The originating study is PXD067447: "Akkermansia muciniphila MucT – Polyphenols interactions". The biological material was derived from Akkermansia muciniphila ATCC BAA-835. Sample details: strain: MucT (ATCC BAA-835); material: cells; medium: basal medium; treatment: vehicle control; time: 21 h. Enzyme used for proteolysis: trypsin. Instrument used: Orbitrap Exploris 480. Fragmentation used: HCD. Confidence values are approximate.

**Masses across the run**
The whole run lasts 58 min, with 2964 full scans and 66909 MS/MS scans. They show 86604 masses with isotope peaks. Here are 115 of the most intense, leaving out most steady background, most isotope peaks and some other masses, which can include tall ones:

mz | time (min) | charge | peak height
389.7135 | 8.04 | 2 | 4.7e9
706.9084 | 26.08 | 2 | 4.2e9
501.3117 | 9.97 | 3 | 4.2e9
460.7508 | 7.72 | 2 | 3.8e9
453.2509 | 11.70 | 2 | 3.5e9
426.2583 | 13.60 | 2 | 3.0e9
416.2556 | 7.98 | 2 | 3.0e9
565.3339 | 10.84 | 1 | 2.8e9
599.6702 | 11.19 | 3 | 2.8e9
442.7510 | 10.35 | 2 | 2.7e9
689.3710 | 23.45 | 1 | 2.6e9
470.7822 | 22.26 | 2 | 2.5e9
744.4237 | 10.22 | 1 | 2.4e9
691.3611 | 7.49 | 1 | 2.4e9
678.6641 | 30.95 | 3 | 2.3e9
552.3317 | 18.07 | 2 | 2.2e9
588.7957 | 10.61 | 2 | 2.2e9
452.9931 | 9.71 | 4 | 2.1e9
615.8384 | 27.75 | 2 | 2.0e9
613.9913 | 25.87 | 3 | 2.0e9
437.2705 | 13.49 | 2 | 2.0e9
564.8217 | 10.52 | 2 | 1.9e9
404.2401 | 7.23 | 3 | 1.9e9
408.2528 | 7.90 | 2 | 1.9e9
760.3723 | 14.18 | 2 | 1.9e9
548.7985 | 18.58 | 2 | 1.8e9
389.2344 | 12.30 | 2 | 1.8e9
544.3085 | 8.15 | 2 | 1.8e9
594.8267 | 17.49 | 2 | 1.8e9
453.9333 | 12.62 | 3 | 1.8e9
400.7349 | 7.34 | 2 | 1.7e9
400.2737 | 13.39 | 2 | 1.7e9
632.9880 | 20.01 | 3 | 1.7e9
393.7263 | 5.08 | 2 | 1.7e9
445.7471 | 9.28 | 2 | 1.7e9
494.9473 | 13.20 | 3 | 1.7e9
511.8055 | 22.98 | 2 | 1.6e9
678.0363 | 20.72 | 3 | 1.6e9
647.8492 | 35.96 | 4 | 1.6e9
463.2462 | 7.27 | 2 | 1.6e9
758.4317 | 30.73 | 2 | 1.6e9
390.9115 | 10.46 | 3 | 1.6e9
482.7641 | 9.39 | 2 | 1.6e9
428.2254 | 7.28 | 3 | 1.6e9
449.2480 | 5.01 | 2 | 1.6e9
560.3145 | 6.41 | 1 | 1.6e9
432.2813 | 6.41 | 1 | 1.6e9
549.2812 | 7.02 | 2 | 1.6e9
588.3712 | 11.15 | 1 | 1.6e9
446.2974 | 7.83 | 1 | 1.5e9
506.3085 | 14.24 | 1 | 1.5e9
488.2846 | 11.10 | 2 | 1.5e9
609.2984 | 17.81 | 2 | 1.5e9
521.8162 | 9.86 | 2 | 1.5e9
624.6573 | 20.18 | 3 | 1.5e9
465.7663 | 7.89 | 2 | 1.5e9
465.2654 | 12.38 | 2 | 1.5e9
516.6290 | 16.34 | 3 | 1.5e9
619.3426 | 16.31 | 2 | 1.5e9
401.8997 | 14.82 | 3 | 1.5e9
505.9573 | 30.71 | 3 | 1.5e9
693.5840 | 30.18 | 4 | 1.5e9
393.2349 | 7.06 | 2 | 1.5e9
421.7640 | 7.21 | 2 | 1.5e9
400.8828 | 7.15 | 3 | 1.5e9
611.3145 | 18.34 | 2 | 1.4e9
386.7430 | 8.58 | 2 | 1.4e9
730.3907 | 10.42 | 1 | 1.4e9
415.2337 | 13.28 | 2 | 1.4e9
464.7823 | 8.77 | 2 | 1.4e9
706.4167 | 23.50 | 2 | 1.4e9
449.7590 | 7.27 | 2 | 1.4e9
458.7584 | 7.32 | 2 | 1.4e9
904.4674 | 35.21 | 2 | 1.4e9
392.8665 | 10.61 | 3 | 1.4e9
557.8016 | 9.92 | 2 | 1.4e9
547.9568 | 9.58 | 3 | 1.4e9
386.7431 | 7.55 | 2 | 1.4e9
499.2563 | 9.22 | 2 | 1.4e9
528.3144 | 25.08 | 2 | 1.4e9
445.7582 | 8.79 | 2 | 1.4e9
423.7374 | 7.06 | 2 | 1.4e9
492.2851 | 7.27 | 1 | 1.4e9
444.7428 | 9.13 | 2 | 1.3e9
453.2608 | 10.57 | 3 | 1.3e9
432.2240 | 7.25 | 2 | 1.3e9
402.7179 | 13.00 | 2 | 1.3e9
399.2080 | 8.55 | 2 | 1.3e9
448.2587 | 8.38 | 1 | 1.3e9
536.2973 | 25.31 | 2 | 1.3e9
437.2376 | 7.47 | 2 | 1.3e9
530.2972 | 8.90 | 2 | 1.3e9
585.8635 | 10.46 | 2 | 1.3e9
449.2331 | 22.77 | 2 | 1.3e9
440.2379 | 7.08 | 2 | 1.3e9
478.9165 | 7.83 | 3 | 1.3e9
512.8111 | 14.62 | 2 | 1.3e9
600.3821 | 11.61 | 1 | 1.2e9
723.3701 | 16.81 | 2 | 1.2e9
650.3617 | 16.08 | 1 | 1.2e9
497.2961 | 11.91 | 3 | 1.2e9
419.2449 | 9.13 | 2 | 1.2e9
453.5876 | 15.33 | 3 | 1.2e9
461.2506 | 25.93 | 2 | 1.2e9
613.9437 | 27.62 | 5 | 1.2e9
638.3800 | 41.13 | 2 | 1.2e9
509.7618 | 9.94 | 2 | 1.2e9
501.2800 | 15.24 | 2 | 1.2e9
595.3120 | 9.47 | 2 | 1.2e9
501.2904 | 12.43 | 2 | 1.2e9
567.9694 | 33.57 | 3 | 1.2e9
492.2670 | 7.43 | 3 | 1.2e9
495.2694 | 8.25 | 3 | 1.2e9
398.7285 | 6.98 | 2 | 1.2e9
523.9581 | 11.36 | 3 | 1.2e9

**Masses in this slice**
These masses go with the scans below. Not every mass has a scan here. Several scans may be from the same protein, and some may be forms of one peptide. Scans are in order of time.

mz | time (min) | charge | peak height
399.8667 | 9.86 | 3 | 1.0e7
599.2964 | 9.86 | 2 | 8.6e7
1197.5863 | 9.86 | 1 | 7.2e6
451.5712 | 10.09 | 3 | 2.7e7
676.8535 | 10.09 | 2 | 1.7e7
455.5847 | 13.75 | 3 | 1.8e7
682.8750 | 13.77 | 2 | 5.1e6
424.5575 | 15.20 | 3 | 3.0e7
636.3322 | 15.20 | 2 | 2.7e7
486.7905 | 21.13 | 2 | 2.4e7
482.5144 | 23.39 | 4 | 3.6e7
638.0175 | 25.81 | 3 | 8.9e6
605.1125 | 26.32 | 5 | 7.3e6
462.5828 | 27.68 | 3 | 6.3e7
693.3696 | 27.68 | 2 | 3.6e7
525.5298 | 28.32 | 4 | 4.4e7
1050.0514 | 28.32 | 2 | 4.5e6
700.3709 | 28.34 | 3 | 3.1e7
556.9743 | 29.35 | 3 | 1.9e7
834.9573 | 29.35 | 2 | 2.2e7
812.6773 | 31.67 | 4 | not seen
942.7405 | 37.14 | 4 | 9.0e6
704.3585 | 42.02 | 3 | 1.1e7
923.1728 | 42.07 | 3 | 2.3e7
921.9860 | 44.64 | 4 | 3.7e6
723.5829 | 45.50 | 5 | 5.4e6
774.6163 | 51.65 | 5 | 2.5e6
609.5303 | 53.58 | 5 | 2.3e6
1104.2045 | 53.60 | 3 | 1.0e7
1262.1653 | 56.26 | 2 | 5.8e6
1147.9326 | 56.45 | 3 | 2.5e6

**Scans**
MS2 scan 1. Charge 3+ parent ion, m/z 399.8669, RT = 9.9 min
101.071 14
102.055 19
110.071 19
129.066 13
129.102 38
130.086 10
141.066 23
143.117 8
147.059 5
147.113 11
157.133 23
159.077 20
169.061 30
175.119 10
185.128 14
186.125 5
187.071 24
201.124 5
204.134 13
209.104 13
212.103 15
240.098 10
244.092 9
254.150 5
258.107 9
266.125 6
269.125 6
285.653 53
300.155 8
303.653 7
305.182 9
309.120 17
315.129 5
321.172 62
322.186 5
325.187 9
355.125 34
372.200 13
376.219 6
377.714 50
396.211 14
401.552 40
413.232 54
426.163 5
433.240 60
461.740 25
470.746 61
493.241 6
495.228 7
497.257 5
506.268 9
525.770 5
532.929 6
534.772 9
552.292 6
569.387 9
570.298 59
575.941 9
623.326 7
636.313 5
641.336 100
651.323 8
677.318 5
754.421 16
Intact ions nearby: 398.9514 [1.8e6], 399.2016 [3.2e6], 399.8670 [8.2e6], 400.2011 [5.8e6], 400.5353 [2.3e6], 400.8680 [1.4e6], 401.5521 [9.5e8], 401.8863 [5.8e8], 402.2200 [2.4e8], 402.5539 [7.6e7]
Top candidate: EGADAIAHGATGK, probability 99%
From: Argininosuccinate synthase (argG, B2UP27)
Fragment annotation: 101.07 -> internal GA-CO, 102.06 -> a1, 110.07 -> imm(H), 129.07 -> internal GA, 129.10 -> y1-H2O, 130.09 -> y1-NH3, 147.11 -> y1, 157.13 -> internal AI-CO, 159.08 -> a2, 169.06 -> b2-H2O, 185.13 -> internal AI, 186.13 -> y2-H2O, 187.07 -> b2, 204.13 -> y2, 209.10 -> internal AH, 240.10 -> b3-H2O, 244.09 -> internal GAD, 258.11 -> b3, 266.13 -> internal AHG, 285.65 -> y6^2+, 300.16 -> internal DAI, 305.18 -> y3, 315.13 -> internal GADA, 321.17 -> y7^2+, 322.19 -> internal IAH, 355.13 -> b4-H2O, 376.22 -> y4, 377.71 -> y8^2+, 413.23 -> y9^2+, 426.16 -> b5-H2O, 433.24 -> y5, 461.74 -> y10-H2O^2+, 470.75 -> y10^2+, 497.26 -> y11-H2O^2+, 506.27 -> y11^2+, 525.77 -> y12-H2O^2+, 534.77 -> y12^2+, 552.29 -> y6-H2O, 570.30 -> y6, 623.33 -> y7-H2O, 641.34 -> y7, 754.42 -> y8

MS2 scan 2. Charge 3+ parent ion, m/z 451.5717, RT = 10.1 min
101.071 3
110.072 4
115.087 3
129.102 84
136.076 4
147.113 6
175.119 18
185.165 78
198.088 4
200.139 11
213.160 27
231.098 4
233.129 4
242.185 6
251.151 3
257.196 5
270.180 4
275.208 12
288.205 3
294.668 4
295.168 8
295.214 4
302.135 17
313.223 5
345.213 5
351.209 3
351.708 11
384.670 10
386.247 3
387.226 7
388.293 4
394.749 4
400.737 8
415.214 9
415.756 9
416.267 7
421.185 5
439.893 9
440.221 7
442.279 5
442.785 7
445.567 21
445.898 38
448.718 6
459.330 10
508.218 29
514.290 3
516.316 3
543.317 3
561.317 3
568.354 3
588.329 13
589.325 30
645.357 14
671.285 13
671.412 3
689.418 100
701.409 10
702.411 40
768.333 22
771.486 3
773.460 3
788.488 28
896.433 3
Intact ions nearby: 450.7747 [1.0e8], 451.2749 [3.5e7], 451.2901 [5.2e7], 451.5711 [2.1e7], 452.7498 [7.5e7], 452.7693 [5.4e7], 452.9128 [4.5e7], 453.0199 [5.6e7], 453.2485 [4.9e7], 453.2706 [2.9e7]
Top candidate: QSLKKPYSMDR, probability 99%
From: Argininosuccinate synthase (argG, B2UP27)
Fragment annotation: 101.07 -> a1, 136.08 -> imm(Y), 175.12 -> y1, 198.09 -> b2-H2O, 384.67 -> y6^2+, 421.19 -> y3, 445.57 -> prec-H2O^3+, 445.90 -> prec-NH3^3+, 448.72 -> y7^2+, 508.22 -> y4, 671.29 -> y5, 768.33 -> y6, 896.43 -> y7
Probably co-isolated: IVTEALKK [z=2] - 147.11 -> y1, 213.16 -> b2, 275.21 -> y2, 388.29 -> y3, 459.33 -> y4, 514.29 -> b5, 689.42 -> y6, 788.49 -> y7

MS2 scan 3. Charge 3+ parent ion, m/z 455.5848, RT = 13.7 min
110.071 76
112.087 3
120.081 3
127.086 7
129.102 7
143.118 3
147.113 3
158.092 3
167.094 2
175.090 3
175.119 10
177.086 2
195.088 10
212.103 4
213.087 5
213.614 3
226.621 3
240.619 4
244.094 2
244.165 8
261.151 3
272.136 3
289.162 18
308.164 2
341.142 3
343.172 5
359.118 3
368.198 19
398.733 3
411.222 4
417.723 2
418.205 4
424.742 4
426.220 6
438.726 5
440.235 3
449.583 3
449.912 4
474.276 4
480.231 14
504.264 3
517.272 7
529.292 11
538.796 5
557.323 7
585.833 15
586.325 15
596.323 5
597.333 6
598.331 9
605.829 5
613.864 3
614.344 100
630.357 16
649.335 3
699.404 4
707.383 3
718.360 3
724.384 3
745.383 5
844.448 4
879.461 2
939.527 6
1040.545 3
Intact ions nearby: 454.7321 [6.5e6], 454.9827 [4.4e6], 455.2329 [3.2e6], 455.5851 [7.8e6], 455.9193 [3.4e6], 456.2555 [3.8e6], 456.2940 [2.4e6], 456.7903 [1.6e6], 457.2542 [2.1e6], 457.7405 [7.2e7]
Top candidate: HGIGRVDIVENR, probability 99%
From: Argininosuccinate synthase (argG, B2UP27)
Fragment annotation: 110.07 -> imm(H), 112.09 -> imm(R-NH3), 158.09 -> y1-NH3, 167.09 -> a2, 175.12 -> y1, 195.09 -> b2, 244.09 -> internal EN, 261.15 -> b5^2+, 272.14 -> y2-NH3, 289.16 -> y2, 368.20 -> b7^2+, 418.21 -> y3, 424.74 -> b8^2+, 449.58 -> prec-H2O^3+, 449.91 -> prec-NH3^3+, 474.28 -> b9^2+, 504.26 -> b5-NH3, 517.27 -> y4, 529.29 -> y9^2+, 538.80 -> b10^2+, 585.83 -> y10^2+, 605.83 -> y11-NH3^2+, 614.34 -> y11^2+, 630.36 -> y5, 718.36 -> b7-NH3, 745.38 -> y6, 844.45 -> y7, 1040.55 -> y9-NH3
Probably co-isolated: RADHIVDMGPGAGIHGGR [z=4] - 343.17 -> b3, 426.22 -> y4, 480.23 -> b4, 596.32 -> y6, 724.38 -> y8

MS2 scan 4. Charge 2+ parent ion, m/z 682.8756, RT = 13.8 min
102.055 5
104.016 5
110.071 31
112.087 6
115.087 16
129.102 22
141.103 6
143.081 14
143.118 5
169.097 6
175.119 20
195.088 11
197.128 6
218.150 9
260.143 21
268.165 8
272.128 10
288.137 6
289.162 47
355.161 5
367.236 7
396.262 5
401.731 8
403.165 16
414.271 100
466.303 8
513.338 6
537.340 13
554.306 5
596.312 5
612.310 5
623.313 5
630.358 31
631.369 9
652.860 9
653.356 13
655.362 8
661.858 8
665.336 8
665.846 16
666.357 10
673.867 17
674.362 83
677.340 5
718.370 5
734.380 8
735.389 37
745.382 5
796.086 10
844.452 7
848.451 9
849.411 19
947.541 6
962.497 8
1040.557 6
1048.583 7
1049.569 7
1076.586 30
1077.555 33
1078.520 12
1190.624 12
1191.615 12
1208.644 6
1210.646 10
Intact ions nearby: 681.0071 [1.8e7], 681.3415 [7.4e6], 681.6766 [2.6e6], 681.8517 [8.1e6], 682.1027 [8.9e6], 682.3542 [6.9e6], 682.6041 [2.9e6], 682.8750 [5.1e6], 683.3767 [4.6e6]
The same neutral mass as scan 3, at another charge and at about the same time. Shared peaks include scan 3's b2, y1, y2, y5, y6 and y7.
Top candidate: HGIGRVDIVENR, probability 99%
From: Argininosuccinate synthase (argG, B2UP27)
Fragment annotation: 102.06 -> imm(E), 110.07 -> imm(H), 112.09 -> imm(R-NH3), 175.12 -> y1, 195.09 -> b2, 289.16 -> y2, 630.36 -> y5, 673.87 -> prec-H2O^2+, 674.36 -> prec-NH3^2+, 718.37 -> b7-NH3, 735.39 -> b7, 745.38 -> y6, 844.45 -> y7, 947.54 -> b9, 1040.56 -> y9-NH3, 1048.58 -> a10, 1076.59 -> b10, 1190.62 -> b11, 1210.65 -> y11-NH3

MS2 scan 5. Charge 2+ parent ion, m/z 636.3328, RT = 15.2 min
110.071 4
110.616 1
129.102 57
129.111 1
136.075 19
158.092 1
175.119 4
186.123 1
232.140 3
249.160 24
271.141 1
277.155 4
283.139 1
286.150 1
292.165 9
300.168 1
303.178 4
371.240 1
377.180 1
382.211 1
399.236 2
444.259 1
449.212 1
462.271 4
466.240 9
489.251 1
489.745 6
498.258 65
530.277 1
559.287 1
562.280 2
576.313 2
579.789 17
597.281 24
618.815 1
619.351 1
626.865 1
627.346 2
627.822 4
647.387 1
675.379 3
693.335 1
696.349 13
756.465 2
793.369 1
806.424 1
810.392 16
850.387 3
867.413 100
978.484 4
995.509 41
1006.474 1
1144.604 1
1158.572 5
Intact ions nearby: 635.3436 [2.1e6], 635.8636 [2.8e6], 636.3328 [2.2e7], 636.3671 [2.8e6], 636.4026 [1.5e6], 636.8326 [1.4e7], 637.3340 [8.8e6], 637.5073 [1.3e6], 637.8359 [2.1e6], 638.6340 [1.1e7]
Top candidate: LYKGNVMYAGR, probability 99%
From: Argininosuccinate synthase (argG, B2UP27)
Fragment annotation: 136.08 -> imm(Y), 158.09 -> y1-NH3, 175.12 -> y1, 186.12 -> internal KG, 232.14 -> y2, 249.16 -> a2, 271.14 -> internal GNV, 277.16 -> b2, 286.15 -> y3-NH3, 292.17 -> internal YK, 300.17 -> internal KGN, 303.18 -> y3, 399.24 -> internal KGNV, 444.26 -> b4-H2O, 449.21 -> y4-NH3, 462.27 -> b4, 466.24 -> y4, 489.75 -> y9-NH3^2+, 498.26 -> y9^2+, 559.29 -> b5-NH3, 576.31 -> b5, 579.79 -> y10^2+, 597.28 -> y5, 627.82 -> prec-NH3^2+, 647.39 -> a6, 675.38 -> b6, 696.35 -> y6, 793.37 -> y7-NH3, 806.42 -> b7, 810.39 -> y7, 850.39 -> y8-NH3, 867.41 -> y8, 978.48 -> y9-NH3, 995.51 -> y9, 1158.57 -> y10

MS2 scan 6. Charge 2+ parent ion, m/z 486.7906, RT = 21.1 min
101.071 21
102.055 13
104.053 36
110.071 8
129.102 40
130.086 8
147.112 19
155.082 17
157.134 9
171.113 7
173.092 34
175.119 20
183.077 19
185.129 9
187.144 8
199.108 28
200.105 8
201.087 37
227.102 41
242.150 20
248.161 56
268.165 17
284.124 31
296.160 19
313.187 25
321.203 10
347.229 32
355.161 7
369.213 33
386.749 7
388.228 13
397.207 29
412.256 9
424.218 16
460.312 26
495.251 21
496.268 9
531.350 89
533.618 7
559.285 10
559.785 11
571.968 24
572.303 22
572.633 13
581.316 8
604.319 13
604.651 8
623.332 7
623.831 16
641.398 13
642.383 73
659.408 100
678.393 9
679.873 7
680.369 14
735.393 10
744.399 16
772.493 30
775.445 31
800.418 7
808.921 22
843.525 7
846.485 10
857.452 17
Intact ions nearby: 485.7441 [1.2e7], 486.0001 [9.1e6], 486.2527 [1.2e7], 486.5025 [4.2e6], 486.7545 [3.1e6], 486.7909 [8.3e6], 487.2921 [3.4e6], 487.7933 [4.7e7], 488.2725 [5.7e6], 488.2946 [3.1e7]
Top candidate: EAIQALVTK, probability 99%
From: Argininosuccinate synthase (argG, B2UP27)
Fragment annotation: 101.07 -> imm(Q), 102.06 -> a1, 129.10 -> y1-H2O, 130.09 -> y1-NH3, 147.11 -> y1, 157.13 -> internal AI-CO, 173.09 -> a2, 183.08 -> b2-H2O, 185.13 -> internal AI, 201.09 -> b2, 242.15 -> internal IQ, 248.16 -> y2, 296.16 -> b3-H2O, 313.19 -> internal AIQ, 321.20 -> y6-H2O^2+, 347.23 -> y3, 386.75 -> y7^2+, 412.26 -> internal QALV, 424.22 -> b4-H2O, 460.31 -> y4, 495.25 -> b5-H2O, 531.35 -> y5, 641.40 -> y6-H2O, 642.38 -> y6-NH3, 659.41 -> y6, 772.49 -> y7, 843.53 -> y8

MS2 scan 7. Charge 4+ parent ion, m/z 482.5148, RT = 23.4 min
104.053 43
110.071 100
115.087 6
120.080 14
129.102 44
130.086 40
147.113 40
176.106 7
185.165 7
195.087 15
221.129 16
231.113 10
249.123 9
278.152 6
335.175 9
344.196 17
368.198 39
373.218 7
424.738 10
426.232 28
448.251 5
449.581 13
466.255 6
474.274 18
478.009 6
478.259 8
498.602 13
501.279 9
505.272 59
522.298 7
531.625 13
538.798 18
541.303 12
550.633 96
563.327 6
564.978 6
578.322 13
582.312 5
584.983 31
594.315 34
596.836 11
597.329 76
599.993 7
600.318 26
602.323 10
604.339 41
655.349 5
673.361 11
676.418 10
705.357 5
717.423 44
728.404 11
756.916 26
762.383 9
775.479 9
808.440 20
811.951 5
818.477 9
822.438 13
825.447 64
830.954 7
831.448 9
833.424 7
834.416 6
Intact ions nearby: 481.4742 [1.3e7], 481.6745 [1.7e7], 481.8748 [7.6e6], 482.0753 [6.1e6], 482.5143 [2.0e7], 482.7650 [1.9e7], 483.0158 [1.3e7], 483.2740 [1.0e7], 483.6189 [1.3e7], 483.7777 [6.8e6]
Compared with scan 3, the neutral mass is about 562.30 Da heavier. Recurring here: that scan's b2, b7^2+, b8^2+, b9^2+ and b10^2+.
Top candidate: HGIGRVDIVENRFVGMK, probability 99%
From: Argininosuccinate synthase (argG, B2UP27)
Fragment annotation: 104.05 -> imm(M), 110.07 -> imm(H), 120.08 -> imm(F), 129.10 -> y1-H2O, 130.09 -> y1-NH3, 147.11 -> y1, 195.09 -> b2, 278.15 -> y2, 335.18 -> y3, 368.20 -> b7^2+, 424.74 -> b8^2+, 426.23 -> y7^2+, 448.25 -> y16^4+, 449.58 -> b12^3+, 474.27 -> b9^2+, 478.01 -> prec-H2O^4+, 478.26 -> prec-NH3^4+, 498.60 -> b13^3+, 531.63 -> b14^3+, 538.80 -> b10^2+, 550.63 -> b15^3+, 578.32 -> y15^3+, 594.32 -> b16^3+, 597.33 -> y16^3+, 825.45 -> b15^2+, 831.45 -> b8-NH3
Probably co-isolated: AAGIHLIVATQTPR [z=3] - 373.22 -> y3, 501.28 -> y4, 563.33 -> b6, 602.32 -> y5, 673.36 -> y6, 676.42 -> b7, 775.48 -> b8

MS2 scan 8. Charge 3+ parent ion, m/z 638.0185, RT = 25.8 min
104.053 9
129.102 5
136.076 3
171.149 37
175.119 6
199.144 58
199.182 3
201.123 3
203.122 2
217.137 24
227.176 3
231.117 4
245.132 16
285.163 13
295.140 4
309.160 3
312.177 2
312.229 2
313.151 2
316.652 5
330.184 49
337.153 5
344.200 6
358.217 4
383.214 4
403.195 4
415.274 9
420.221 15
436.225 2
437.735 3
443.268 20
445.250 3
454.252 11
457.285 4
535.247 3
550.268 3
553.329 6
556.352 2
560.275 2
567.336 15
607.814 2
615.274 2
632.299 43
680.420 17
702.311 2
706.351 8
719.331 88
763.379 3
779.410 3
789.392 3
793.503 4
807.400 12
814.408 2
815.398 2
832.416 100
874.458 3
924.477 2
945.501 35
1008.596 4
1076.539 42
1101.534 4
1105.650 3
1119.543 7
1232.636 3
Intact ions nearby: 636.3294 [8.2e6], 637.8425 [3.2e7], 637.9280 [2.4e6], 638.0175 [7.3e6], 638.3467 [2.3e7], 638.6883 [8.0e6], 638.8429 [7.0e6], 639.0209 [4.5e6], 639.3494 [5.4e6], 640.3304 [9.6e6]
Top candidate: SRGIYETPGGTILLAAHR, probability 99%
From: Argininosuccinate synthase (argG, B2UP27)
Fragment annotation: 136.08 -> imm(Y), 175.12 -> y1, 312.18 -> y2, 383.21 -> y3, 454.25 -> y4, 553.33 -> y11^2+, 560.28 -> b11^2+, 567.34 -> y5, 607.81 -> b12-H2O^2+, 680.42 -> y6, 706.35 -> b6, 779.41 -> a7, 789.39 -> b7-H2O, 793.50 -> y7, 807.40 -> b7, 1008.60 -> y10, 1101.53 -> b11-H2O, 1105.65 -> y11, 1119.54 -> b11, 1232.64 -> b12
Probably co-isolated: VVMIISPDSTGR [z=2] - 199.14 -> b2, 330.18 -> b3, 420.22 -> y4, 443.27 -> b4, 535.25 -> y5, 556.35 -> b5, 632.30 -> y6, 719.33 -> y7, 832.42 -> y8, 945.50 -> y9, 1076.54 -> y10

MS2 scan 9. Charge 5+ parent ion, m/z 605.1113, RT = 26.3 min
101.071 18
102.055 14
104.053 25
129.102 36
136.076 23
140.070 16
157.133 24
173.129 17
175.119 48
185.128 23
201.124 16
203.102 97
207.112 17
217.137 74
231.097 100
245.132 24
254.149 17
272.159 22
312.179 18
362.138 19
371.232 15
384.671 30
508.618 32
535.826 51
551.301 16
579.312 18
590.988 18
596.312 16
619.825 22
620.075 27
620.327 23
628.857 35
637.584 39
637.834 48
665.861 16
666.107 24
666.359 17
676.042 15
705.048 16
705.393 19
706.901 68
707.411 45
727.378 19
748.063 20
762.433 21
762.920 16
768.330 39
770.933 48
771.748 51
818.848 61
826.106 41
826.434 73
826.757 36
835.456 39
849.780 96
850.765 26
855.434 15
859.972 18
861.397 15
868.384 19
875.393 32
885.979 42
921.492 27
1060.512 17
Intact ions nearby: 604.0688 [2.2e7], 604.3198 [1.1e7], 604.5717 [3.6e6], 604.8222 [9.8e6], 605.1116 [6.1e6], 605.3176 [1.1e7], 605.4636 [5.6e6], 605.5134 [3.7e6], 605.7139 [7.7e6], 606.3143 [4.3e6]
Against scan 2, this peptide measures about 1668.83 Da heavier. Shared peaks include that scan's y1, y6 and y6^2+.
Top candidate: TEMIAYAESHGIPIRQSLKKPYSMDR, probability 90%
From: Argininosuccinate synthase (argG, B2UP27)
Fragment annotation: 101.07 -> imm(Q), 102.06 -> imm(E), 104.05 -> imm(M), 136.08 -> imm(Y), 175.12 -> y1, 203.10 -> a2, 231.10 -> b2, 362.14 -> b3, 384.67 -> y6^2+, 676.04 -> y17^3+, 705.05 -> y18^3+, 748.06 -> y19^3+, 768.33 -> y6, 771.75 -> y20^3+, 849.78 -> y22^3+, 859.97 -> y14^2+

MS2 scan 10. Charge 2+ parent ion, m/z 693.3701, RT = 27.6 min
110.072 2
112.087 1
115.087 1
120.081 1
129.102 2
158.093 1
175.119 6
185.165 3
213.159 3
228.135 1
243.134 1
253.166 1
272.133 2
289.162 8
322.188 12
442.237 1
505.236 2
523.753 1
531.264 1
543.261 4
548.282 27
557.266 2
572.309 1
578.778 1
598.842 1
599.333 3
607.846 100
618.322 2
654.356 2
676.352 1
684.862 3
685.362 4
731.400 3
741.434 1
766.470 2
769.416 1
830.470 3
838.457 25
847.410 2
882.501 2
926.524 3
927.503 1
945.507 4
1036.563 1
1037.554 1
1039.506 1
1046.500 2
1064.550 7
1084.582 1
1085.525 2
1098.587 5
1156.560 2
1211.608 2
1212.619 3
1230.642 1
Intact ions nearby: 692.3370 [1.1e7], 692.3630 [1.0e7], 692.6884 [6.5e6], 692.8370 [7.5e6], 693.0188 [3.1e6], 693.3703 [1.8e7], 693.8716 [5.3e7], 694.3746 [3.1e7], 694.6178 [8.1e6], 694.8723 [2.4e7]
Top candidate: VIAPWRDPEFR, probability 90%
From: Argininosuccinate synthase (argG, B2UP27)
Fragment annotation: 112.09 -> imm(R-NH3), 120.08 -> imm(F), 158.09 -> y1-NH3, 175.12 -> y1, 185.17 -> a2, 213.16 -> b2, 322.19 -> y2, 543.26 -> y8-NH3^2+, 548.28 -> y4, 578.78 -> y9-NH3^2+, 684.86 -> prec-NH3^2+, 685.36 -> prec-NH3^2+ isotope, 838.46 -> b7, 1064.55 -> b9, 1156.56 -> y9-NH3, 1211.61 -> b10

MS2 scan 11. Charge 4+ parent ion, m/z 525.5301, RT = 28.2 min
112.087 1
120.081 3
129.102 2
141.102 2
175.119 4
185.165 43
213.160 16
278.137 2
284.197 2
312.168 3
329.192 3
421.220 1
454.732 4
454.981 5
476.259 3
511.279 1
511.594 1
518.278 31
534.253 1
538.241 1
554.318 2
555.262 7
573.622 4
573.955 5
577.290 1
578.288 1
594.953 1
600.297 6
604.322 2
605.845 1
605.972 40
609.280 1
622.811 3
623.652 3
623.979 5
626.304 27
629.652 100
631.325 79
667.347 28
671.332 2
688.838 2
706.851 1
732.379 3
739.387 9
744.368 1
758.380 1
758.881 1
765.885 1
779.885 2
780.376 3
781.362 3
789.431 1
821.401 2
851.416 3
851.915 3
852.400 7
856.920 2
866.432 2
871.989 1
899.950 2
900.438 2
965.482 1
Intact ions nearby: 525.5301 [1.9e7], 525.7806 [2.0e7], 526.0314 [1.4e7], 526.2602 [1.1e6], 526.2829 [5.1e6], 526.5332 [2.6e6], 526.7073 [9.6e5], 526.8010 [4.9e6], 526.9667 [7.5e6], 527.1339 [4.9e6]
Top candidate: VIAPWRDPEFRQQFPGR, probability 99%
From: Argininosuccinate synthase (argG, B2UP27)
Fragment annotation: 112.09 -> imm(R-NH3), 120.08 -> imm(F), 175.12 -> y1, 185.17 -> a2, 213.16 -> b2, 284.20 -> b3, 312.17 -> y3-NH3, 329.19 -> y3, 421.22 -> y10^3+, 454.73 -> y14^4+, 454.98 -> y14^4+ isotope, 476.26 -> y4, 511.28 -> internal APWR, 511.59 -> y12^3+, 518.28 -> y8^2+, 573.62 -> y13^3+, 573.96 -> y13^3+ isotope, 604.32 -> y5, 605.97 -> y14^3+, 622.81 -> y10-NH3^2+, 629.65 -> y15^3+, 631.33 -> y10^2+, 667.35 -> y16^3+, 688.84 -> y11^2+, 732.38 -> y6, 739.39 -> b12-H2O^2+, 758.38 -> y12-NH3^2+, 758.88 -> y12-NH3^2+ isotope, 781.36 -> internal PWRDPE, 851.42 -> y13-NH3^2+, 851.92 -> y13-NH3^2+ isotope, 899.95 -> y14-NH3^2+

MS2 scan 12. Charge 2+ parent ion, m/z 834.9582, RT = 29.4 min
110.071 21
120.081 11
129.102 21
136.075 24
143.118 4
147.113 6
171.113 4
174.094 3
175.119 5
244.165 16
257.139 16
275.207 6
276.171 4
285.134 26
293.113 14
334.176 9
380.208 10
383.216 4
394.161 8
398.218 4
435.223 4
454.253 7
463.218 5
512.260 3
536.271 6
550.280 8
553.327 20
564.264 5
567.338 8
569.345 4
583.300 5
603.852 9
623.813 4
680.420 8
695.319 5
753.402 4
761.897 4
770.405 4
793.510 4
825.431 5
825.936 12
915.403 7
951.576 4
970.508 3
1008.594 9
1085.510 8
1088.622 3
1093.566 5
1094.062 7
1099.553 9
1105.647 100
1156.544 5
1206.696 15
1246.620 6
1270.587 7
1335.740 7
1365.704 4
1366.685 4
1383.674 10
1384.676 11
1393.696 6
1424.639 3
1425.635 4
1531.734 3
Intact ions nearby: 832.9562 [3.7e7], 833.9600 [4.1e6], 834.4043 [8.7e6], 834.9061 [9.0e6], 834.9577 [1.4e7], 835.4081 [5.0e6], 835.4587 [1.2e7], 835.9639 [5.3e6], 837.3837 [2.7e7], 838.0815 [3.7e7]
Compared with scan 8, this peptide measures about 243.13 Da lighter. The peaks in common include scan 8's y3, y4, y5, y6, y7, y10, y11 and y11^2+. Moved by the same mass: that scan's b6 to 463.22 (b4 here), b7 to 564.26 (b5 here).
Top candidate: GIYETPGGTILLAAHR, probability 99%
From: Argininosuccinate synthase (argG, B2UP27)
Fragment annotation: 110.07 -> imm(H), 136.08 -> imm(Y), 143.12 -> a2, 171.11 -> b2, 175.12 -> y1, 293.11 -> internal YE, 334.18 -> b3, 383.22 -> y3, 394.16 -> internal YET, 435.22 -> a4, 454.25 -> y4, 463.22 -> b4, 536.27 -> a5, 553.33 -> y11^2+, 564.26 -> b5, 567.34 -> y5, 603.85 -> y12^2+, 680.42 -> y6, 793.51 -> y7, 951.58 -> y9, 1008.59 -> y10, 1088.62 -> y11-NH3, 1105.65 -> y11, 1206.70 -> y12, 1335.74 -> y13

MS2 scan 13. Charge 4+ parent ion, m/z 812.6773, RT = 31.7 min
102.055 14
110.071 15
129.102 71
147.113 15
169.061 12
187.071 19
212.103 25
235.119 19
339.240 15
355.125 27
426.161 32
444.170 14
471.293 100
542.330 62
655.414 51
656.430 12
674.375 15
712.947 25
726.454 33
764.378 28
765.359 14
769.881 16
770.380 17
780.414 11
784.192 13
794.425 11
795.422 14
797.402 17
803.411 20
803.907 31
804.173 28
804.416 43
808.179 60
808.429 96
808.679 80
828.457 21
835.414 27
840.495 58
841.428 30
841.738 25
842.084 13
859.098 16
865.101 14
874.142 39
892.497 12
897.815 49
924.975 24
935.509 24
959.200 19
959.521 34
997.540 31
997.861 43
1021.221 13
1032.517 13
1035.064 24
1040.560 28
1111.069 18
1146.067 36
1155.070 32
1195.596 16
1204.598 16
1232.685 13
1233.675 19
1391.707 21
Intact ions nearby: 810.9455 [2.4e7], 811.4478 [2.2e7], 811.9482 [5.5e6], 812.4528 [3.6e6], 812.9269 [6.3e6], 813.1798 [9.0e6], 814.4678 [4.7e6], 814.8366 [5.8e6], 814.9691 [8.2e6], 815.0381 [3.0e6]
Top candidate: EGADAIAHGATGKGNDQVRFELAVNALAPNIK, probability 90%
From: Argininosuccinate synthase (argG, B2UP27)
Fragment annotation: 102.06 -> a1, 110.07 -> imm(H), 129.10 -> y1-H2O, 147.11 -> y1, 169.06 -> b2-H2O, 187.07 -> b2, 212.10 -> internal PN, 355.13 -> b4-H2O, 426.16 -> b5-H2O, 444.17 -> b5, 471.29 -> y4, 542.33 -> y5, 655.41 -> y6, 726.45 -> y7, 765.36 -> b8, 770.38 -> b23^3+, 780.41 -> y31^4+, 803.41 -> b24^3+, 808.18 -> prec-H2O^4+, 808.43 -> prec-NH3^4+, 808.68 -> prec-NH3^4+ isotope, 828.46 -> y24^3+, 840.50 -> y8, 841.43 -> b25^3+, 865.10 -> b26^3+, 874.14 -> y25^3+, 897.82 -> y26^3+, 935.51 -> y27^3+, 959.20 -> y28^3+, 997.54 -> y29^3+, 1021.22 -> y30^3+, 1035.06 -> y19^2+, 1146.07 -> b23-H2O^2+, 1155.07 -> b23^2+, 1195.60 -> b24-H2O^2+, 1204.60 -> b24^2+, 1233.68 -> y24-NH3^2+

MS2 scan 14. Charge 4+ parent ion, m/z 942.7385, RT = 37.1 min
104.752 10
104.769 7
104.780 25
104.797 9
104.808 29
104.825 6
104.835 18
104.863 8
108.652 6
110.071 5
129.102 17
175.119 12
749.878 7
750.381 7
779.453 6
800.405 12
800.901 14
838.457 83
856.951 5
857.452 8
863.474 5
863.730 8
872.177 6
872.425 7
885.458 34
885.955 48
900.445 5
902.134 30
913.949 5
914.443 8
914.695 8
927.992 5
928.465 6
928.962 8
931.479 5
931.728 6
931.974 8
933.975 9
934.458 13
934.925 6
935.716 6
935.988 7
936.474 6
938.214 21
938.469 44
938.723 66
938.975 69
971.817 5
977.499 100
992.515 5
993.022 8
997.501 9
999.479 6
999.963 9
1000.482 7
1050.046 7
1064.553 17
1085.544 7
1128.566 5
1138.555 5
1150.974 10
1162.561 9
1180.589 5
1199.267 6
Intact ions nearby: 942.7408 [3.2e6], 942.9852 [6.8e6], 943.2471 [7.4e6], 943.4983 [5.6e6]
Against scan 10, the neutral mass is about 2382.20 Da heavier. The peaks in common include that scan's b7, b9 and y1.
Top candidate: VIAPWRDPEFRQQFPGRTEMIAYAESHGIPIR, probability 60%; or something unlisted, probability 40%
From: Argininosuccinate synthase (argG, B2UP27), if the peptide is right
Fragment annotation: 110.07 -> imm(H), 175.12 -> y1, 779.45 -> y7, 838.46 -> b7, 885.96 -> b14^2+, 902.13 -> y23^3+, 977.50 -> y25^3+, 1064.55 -> b9, 1128.57 -> b29^3+

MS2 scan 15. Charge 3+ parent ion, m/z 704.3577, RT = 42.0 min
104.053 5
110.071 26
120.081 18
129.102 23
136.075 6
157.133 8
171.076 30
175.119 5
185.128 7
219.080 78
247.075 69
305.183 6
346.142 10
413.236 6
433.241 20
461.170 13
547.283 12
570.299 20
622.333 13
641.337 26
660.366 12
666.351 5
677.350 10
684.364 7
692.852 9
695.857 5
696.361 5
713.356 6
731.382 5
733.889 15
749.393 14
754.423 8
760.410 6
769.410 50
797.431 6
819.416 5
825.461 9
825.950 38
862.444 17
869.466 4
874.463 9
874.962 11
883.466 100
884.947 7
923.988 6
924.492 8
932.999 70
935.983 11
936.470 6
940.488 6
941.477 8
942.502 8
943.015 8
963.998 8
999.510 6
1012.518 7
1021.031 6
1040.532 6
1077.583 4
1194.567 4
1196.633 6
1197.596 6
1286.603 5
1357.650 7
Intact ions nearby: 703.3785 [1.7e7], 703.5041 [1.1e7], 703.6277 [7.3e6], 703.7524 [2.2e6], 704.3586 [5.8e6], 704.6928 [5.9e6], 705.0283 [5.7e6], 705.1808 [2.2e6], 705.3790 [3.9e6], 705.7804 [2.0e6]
Against scan 1, the neutral mass is about 913.47 Da heavier. Shared peaks include that scan's y3, y5, y6, y7, y8 and y9^2+.
Top candidate: DMVDLAIREGADAIAHGATGK, probability 99%
From: Argininosuccinate synthase (argG, B2UP27)
Fragment annotation: 104.05 -> imm(M), 110.07 -> imm(H), 129.10 -> y1-H2O, 157.13 -> internal LA-CO, 185.13 -> internal LA, 219.08 -> a2, 247.08 -> b2, 305.18 -> y3, 346.14 -> b3, 413.24 -> y9^2+, 433.24 -> y5, 461.17 -> b4, 570.30 -> y6, 622.33 -> y19^3+, 641.34 -> y7, 677.35 -> y14^2+, 733.89 -> y15^2+, 754.42 -> y8, 760.41 -> y16-H2O^2+, 769.41 -> y16^2+, 825.46 -> y9, 825.95 -> y17^2+, 874.46 -> y18-H2O^2+, 874.96 -> y18-NH3^2+, 883.47 -> y18^2+, 923.99 -> y19-H2O^2+, 924.49 -> y19-NH3^2+, 933.00 -> y19^2+, 940.49 -> y10, 1197.60 -> y13, 1286.60 -> b12, 1357.65 -> b13

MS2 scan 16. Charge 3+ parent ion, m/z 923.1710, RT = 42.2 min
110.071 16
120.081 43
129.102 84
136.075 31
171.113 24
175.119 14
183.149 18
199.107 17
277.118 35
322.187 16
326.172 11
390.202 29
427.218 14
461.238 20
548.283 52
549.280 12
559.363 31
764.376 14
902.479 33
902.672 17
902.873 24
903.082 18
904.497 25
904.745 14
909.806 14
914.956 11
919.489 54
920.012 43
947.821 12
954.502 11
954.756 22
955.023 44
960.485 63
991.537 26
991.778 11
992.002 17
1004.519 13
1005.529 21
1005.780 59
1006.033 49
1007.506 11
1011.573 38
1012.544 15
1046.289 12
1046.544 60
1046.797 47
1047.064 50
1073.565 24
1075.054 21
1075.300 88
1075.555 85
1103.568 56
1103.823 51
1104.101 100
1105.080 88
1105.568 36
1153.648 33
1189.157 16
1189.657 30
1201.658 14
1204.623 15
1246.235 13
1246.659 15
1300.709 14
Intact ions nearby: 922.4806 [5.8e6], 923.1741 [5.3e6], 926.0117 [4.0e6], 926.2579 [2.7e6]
Top candidate: FELAVNALAPNIKVIAPWRDPEFR as its M+1 isotope, probability 85%; or something unlisted, probability 15%
From: Argininosuccinate synthase (argG, B2UP27)
Fragment annotation: 120.08 -> imm(F), 175.12 -> y1, 277.12 -> b2, 322.19 -> y2, 390.20 -> b3, 461.24 -> b4, 548.28 -> y4, 955.02 -> y16^2+, 1011.57 -> y17^2+, 1104.10 -> y19^2+, 1153.65 -> y20^2+, 1189.16 -> y21^2+, 1189.66 -> y21^2+ isotope

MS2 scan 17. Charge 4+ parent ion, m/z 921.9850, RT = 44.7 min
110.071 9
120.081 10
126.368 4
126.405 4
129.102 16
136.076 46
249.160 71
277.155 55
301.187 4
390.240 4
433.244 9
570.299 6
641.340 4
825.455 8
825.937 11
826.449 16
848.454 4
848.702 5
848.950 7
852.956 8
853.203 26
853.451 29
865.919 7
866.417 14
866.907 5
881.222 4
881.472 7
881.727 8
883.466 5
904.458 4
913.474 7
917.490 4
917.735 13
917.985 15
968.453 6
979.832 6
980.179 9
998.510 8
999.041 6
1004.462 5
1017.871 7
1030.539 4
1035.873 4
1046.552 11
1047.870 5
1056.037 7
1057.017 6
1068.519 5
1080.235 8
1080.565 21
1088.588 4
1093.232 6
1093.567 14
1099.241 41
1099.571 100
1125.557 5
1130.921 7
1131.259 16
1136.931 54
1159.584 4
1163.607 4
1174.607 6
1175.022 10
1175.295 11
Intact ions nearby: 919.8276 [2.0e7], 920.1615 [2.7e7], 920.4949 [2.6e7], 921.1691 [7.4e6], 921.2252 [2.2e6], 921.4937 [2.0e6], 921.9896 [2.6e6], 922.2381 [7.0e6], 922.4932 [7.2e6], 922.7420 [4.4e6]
Top candidate: YLLGTSIARPC[+71.0371]ISKDMVDLAIREGADAIAHGATGK, probability 35%; or something unlisted, probability 65%
From: Argininosuccinate synthase (argG, B2UP27), if the peptide is right
Fragment annotation: 110.07 -> imm(H), 129.10 -> y1-H2O, 136.08 -> imm(Y), 249.16 -> a2, 277.16 -> b2, 390.24 -> b3, 433.24 -> y5, 570.30 -> y6, 641.34 -> y7, 825.46 -> y9, 825.94 -> y17^2+, 852.96 -> y33^4+, 853.20 -> y33^4+ isotope, 853.45 -> y33^4+ 2nd isotope, 881.22 -> y34^4+, 881.47 -> y34^4+ isotope, 881.73 -> y34^4+ 2nd isotope, 883.47 -> y18^2+, 917.49 -> prec-H2O^4+, 917.74 -> prec-NH3^4+, 917.99 -> prec-NH3^4+ isotope, 979.83 -> y28^3+, 998.51 -> y20^2+, 1046.55 -> y30^3+, 1056.04 -> y21^2+, 1080.24 -> y31^3+, 1080.57 -> y31^3+ isotope, 1099.24 -> y32^3+, 1099.57 -> y32^3+ isotope, 1136.93 -> y33^3+, 1163.61 -> y23^2+, 1174.61 -> y34^3+

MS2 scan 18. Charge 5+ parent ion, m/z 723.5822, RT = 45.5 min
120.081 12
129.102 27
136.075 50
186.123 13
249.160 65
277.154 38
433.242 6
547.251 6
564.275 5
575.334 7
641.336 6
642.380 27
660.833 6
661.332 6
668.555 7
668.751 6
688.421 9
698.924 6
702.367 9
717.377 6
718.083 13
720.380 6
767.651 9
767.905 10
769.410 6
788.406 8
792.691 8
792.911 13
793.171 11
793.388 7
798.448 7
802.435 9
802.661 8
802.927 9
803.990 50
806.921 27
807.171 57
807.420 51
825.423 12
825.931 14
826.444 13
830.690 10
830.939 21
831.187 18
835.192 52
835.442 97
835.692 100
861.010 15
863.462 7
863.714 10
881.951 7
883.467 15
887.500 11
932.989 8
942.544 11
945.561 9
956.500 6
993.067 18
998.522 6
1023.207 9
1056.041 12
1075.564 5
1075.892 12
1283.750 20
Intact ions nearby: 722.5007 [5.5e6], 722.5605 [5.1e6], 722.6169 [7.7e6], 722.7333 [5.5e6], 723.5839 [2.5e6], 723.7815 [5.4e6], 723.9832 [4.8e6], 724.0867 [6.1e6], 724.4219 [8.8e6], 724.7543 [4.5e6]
Compared with scan 15, the neutral mass is about 1502.82 Da heavier. Shared peaks include that scan's y5, y7, y16^2+, y18^2+ and y19^2+.
Top candidate: YLLGTSIARPCISKDMVDLAIREGADAIAHGATGK, probability 90%
From: Argininosuccinate synthase (argG, B2UP27)
Fragment annotation: 129.10 -> y1-H2O, 136.08 -> imm(Y), 186.12 -> y2-H2O, 249.16 -> a2, 277.15 -> b2, 433.24 -> y5, 641.34 -> y7, 769.41 -> y16^2+, 883.47 -> y18^2+, 932.99 -> y19^2+, 998.52 -> y20^2+, 1056.04 -> y21^2+, 1075.56 -> y32^3+, 1075.89 -> y32^3+ isotope

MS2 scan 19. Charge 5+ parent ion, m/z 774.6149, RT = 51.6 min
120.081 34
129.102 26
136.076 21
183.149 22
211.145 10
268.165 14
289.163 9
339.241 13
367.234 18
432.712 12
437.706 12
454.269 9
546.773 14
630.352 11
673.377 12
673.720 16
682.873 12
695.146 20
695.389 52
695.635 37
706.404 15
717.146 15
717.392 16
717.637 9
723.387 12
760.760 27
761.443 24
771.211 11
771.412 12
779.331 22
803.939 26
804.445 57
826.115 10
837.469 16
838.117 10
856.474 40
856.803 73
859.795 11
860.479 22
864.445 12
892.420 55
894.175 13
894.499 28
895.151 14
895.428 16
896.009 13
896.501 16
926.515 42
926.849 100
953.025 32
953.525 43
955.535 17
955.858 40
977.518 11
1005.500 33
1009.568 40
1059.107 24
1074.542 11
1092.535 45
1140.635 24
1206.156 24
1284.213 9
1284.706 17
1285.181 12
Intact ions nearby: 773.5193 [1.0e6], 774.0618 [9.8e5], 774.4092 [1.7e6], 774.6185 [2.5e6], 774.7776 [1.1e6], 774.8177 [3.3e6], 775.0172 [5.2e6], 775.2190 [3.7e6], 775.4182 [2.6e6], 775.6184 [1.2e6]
Top candidate: GERDGYTLLSPLGVMYVLNALGGKHGIGRVDIVENR, probability 99%
From: Argininosuccinate synthase (argG, B2UP27)
Fragment annotation: 136.08 -> imm(Y), 183.15 -> internal PL-CO, 211.15 -> internal PL, 268.17 -> internal PLG, 289.16 -> y2, 367.23 -> internal PLGV, 437.71 -> b8-H2O^2+, 546.77 -> b10^2+, 630.35 -> y5, 673.38 -> y19^3+, 682.87 -> y12^2+, 706.40 -> y20^3+, 760.76 -> y21^3+, 771.21 -> prec-NH3^5+, 771.41 -> prec-NH3^5+ isotope, 779.33 -> b7, 803.94 -> y15^2+, 804.45 -> y22^3+, 837.47 -> y23^3+, 856.47 -> y24^3+, 856.80 -> y24^3+ isotope, 860.48 -> y16^2+, 892.42 -> b8, 894.18 -> y25^3+, 896.01 -> y17^2+, 926.52 -> y26^3+, 926.85 -> y26^3+ isotope, 953.03 -> y18^2+, 953.53 -> y18^2+ isotope, 955.54 -> y27^3+, 1005.50 -> b9, 1009.57 -> y19^2+, 1059.11 -> y20^2+, 1074.54 -> b10-H2O, 1092.54 -> b10, 1140.64 -> y21^2+, 1206.16 -> y22^2+, 1284.21 -> y24^2+, 1284.71 -> y24^2+ isotope

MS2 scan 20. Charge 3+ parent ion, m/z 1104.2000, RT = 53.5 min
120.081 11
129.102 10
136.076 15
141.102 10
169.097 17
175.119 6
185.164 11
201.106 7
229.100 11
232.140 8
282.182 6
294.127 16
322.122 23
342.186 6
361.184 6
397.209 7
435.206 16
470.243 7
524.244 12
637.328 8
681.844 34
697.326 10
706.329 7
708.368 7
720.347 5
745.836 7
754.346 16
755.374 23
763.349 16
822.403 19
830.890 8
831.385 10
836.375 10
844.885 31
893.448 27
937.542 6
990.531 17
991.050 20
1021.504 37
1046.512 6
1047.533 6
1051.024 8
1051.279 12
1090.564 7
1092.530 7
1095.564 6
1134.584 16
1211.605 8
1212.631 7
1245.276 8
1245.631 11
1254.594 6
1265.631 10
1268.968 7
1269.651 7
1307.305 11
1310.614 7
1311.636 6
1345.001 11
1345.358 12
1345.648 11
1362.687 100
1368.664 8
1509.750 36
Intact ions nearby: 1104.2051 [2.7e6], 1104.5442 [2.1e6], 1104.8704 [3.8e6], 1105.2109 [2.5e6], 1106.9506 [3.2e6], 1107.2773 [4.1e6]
Top candidate: C[+71.0371]FIGDLKEDFATNYIFPMIQANALYEGR, probability 75%; or something unlisted, probability 25%
From: Argininosuccinate synthase (argG, B2UP27), if the peptide is right
Fragment annotation: 120.08 -> imm(F), 136.08 -> imm(Y), 175.12 -> y1, 201.11 -> internal PM-CO, 229.10 -> internal PM, 232.14 -> y2, 294.13 -> a2, 322.12 -> b2, 342.19 -> internal PMI, 361.18 -> y3, 435.21 -> b3, 470.24 -> internal PMIQ, 524.24 -> y4, 637.33 -> y5, 681.84 -> y12^2+, 697.33 -> b12-H2O^2+, 706.33 -> b12^2+, 708.37 -> y6, 720.35 -> b6, 754.35 -> b13-H2O^2+, 755.37 -> y13^2+, 763.35 -> b13^2+, 822.40 -> y7, 836.38 -> b14-NH3^2+, 844.89 -> b14^2+, 893.45 -> y8, 1021.50 -> y9, 1134.58 -> y10, 1265.63 -> y11, 1310.61 -> b11, 1345.65 -> y12-NH3, 1362.69 -> y12, 1509.75 -> y13

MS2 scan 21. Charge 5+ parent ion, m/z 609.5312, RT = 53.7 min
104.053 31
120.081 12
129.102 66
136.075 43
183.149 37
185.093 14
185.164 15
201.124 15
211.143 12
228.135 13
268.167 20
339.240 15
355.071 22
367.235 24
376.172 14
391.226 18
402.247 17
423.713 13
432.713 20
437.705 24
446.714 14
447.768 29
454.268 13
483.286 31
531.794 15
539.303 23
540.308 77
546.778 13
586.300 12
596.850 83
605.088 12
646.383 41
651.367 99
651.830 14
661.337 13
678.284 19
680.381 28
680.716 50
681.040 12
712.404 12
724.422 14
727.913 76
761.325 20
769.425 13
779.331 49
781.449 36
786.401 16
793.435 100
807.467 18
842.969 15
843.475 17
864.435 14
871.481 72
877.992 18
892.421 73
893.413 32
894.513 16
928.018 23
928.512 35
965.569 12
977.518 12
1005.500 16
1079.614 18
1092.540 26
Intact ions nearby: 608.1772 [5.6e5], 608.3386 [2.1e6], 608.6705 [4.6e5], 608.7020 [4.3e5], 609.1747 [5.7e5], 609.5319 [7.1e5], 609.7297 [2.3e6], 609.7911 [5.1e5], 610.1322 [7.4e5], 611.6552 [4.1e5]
Relative to scan 19, the neutral mass is about 825.42 Da lighter. The peaks in common include that scan's b7, b8, b9, b10 and b10^2+. Moved by the same mass, divided by the ion's charge: scan 19's y15^2+ to 391.23 (y8^2+ here), y16^2+ to 447.77 (y9^2+ here), y18^2+ to 540.31 (y11^2+ here), y19^2+ to 596.85 (y12^2+ here), y20^2+ to 646.38 (y13^2+ here).
Top candidate: GERDGYTLLSPLGVMYVLNALGGKHGIGR, probability 99%
From: Argininosuccinate synthase (argG, B2UP27)
Fragment annotation: 104.05 -> imm(M), 136.08 -> imm(Y), 183.15 -> internal PL-CO, 185.09 -> internal SP, 201.12 -> internal LS, 211.14 -> internal PL, 228.14 -> internal LN, 268.17 -> internal PLG, 367.24 -> internal PLGV, 391.23 -> y8^2+, 402.25 -> y4, 437.71 -> b8-H2O^2+, 446.71 -> b8^2+, 447.77 -> y9^2+, 483.29 -> y10^2+, 531.79 -> y11-NH3^2+, 539.30 -> y5, 540.31 -> y11^2+, 546.78 -> b10^2+, 586.30 -> b11-H2O^2+, 596.85 -> y12^2+, 646.38 -> y13^2+, 651.37 -> y19^3+, 651.83 -> b12^2+, 661.34 -> internal PLGVMY, 678.28 -> b6, 680.38 -> y20^3+, 680.72 -> y20^3+ isotope, 724.42 -> y7, 727.91 -> y14^2+, 761.33 -> b7-H2O, 779.33 -> b7, 781.45 -> y8, 786.40 -> b15-H2O^2+, 793.44 -> y15^2+, 842.97 -> y16^2+, 843.48 -> y16^2+ isotope, 871.48 -> y17^2+, 892.42 -> b8, 928.02 -> y18^2+, 928.51 -> y18^2+ isotope, 965.57 -> y10, 1005.50 -> b9, 1079.61 -> y11, 1092.54 -> b10

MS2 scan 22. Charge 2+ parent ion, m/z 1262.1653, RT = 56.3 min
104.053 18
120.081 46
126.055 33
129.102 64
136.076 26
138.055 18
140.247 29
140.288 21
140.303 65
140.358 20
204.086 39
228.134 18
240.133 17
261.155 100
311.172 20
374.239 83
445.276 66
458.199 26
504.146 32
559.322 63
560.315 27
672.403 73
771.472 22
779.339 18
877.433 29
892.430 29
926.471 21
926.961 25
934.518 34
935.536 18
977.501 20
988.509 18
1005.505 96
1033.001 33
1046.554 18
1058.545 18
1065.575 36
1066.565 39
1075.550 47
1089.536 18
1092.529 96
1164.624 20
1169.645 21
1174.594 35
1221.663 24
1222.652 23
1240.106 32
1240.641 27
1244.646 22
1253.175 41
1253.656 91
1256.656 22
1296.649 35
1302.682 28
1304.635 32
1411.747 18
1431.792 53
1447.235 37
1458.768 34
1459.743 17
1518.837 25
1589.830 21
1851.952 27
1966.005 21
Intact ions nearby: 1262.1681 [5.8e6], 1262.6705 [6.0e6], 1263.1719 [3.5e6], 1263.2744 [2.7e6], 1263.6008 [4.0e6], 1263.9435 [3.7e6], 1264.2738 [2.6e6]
Compared with scan 21, the neutral mass is about 520.30 Da lighter. Shared peaks include that scan's b7, b8, b9 and b10. Shifted by that mass: that scan's y10 to 445.28 (y5 here), y11 to 559.32 (y6 here).
Top candidate: GERDGYTLLSPLGVMYVLNALGGK, probability 99%
From: Argininosuccinate synthase (argG, B2UP27)
Fragment annotation: 104.05 -> imm(M), 129.10 -> y1-H2O, 136.08 -> imm(Y), 228.13 -> internal LN, 261.16 -> y3, 374.24 -> y4, 445.28 -> y5, 458.20 -> b4, 559.32 -> y6, 672.40 -> y7, 771.47 -> y8, 779.34 -> b7, 892.43 -> b8, 926.47 -> b17^2+, 977.50 -> a9, 1005.51 -> b9, 1065.58 -> y10, 1075.55 -> b20^2+, 1092.53 -> b10, 1164.62 -> y11, 1221.66 -> y12, 1253.18 -> prec-H2O^2+, 1253.66 -> prec-NH3^2+, 1302.68 -> b12, 1431.79 -> y14, 1458.77 -> b14, 1518.84 -> y15, 1851.95 -> b17

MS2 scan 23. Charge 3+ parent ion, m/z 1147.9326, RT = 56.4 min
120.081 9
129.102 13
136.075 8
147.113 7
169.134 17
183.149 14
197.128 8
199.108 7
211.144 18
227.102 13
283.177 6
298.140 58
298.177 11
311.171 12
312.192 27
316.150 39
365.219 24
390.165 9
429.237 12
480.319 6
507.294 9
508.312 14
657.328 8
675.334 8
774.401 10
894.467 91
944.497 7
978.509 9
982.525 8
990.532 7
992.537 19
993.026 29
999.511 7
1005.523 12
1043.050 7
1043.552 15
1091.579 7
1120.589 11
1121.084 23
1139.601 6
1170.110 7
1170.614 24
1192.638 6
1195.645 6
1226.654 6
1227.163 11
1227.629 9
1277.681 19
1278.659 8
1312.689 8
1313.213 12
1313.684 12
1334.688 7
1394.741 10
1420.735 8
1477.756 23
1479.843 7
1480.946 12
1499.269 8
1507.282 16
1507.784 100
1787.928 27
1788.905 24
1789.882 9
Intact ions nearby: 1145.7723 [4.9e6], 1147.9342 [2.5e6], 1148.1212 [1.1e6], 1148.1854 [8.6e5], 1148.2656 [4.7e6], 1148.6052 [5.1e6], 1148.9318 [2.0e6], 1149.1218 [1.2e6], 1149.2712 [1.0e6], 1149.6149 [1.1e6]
Top candidate: DSLIPEYATLVYNGFWFAPEREAIQALVTK, probability 60%; or something unlisted, probability 40%
From: Argininosuccinate synthase (argG, B2UP27), if the peptide is right
Fragment annotation: 120.08 -> imm(F), 129.10 -> y1-H2O, 136.08 -> imm(Y), 147.11 -> y1, 298.14 -> b3-H2O, 316.15 -> b3, 429.24 -> b4, 944.50 -> y16-H2O^2+, 1120.59 -> y19^2+, 1121.08 -> y19^2+ isotope, 1170.11 -> y20^2+, 1226.65 -> y21^2+, 1227.16 -> y21^2+ isotope, 1312.69 -> y23^2+, 1507.28 -> y26^2+

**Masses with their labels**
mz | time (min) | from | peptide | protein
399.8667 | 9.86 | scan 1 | EGADAIAHGATGK | argG
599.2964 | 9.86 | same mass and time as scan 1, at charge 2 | EGADAIAHGATGK | argG
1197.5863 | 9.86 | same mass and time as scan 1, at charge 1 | EGADAIAHGATGK | argG
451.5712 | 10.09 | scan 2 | QSLKKPYSMDR | argG
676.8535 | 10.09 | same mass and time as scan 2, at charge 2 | QSLKKPYSMDR | argG
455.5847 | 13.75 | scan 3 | HGIGRVDIVENR | argG
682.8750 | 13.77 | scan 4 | HGIGRVDIVENR | argG
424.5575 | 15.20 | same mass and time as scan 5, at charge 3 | LYKGNVMYAGR | argG
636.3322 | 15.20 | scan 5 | LYKGNVMYAGR | argG
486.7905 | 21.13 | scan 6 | EAIQALVTK | argG
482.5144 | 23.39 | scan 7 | HGIGRVDIVENRFVGMK | argG
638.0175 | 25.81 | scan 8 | SRGIYETPGGTILLAAHR | argG
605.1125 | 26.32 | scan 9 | TEMIAYAESHGIPIRQSLKKPYSMDR | argG
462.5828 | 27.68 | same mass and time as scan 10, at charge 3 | VIAPWRDPEFR | argG
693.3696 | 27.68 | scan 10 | VIAPWRDPEFR | argG
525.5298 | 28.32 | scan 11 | VIAPWRDPEFRQQFPGR | argG
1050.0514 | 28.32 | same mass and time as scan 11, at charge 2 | VIAPWRDPEFRQQFPGR | argG
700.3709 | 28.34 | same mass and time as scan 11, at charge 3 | VIAPWRDPEFRQQFPGR | argG
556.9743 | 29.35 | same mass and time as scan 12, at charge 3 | GIYETPGGTILLAAHR | argG
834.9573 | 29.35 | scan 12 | GIYETPGGTILLAAHR | argG
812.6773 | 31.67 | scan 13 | EGADAIAHGATGKGNDQVRFELAVNALAPNIK | argG
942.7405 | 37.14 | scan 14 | VIAPWRDPEFRQQFPGRTEMIAYAESHGIPIR (uncertain) | argG, if the peptide is right
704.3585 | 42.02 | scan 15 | DMVDLAIREGADAIAHGATGK | argG
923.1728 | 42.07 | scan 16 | FELAVNALAPNIKVIAPWRDPEFR as its M+1 isotope | argG
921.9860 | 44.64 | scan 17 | YLLGTSIARPC[+71.0371]ISKDMVDLAIREGADAIAHGATGK (only a guess) | argG, if the peptide is right
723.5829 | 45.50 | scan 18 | YLLGTSIARPCISKDMVDLAIREGADAIAHGATGK | argG
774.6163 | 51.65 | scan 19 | GERDGYTLLSPLGVMYVLNALGGKHGIGRVDIVENR | argG
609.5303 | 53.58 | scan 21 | GERDGYTLLSPLGVMYVLNALGGKHGIGR | argG
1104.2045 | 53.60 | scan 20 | C[+71.0371]FIGDLKEDFATNYIFPMIQANALYEGR (uncertain) | argG, if the peptide is right
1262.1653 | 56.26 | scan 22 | GERDGYTLLSPLGVMYVLNALGGK | argG
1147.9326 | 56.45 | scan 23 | DSLIPEYATLVYNGFWFAPEREAIQALVTK (uncertain) | argG, if the peptide is right

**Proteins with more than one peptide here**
- Scans 1, 2, 3, 4, 5, 6, 7, 8, 9, 10, 11, 12, 13, 15, 16, 18, 19, 21 and 22: 18 peptides of Argininosuccinate synthase (argG, B2UP27). These scans cover residues 84-180, 254-312, 349-357 and 370-380 of its 430 residues. Scans 14, 17, 20 and 23 may belong here too.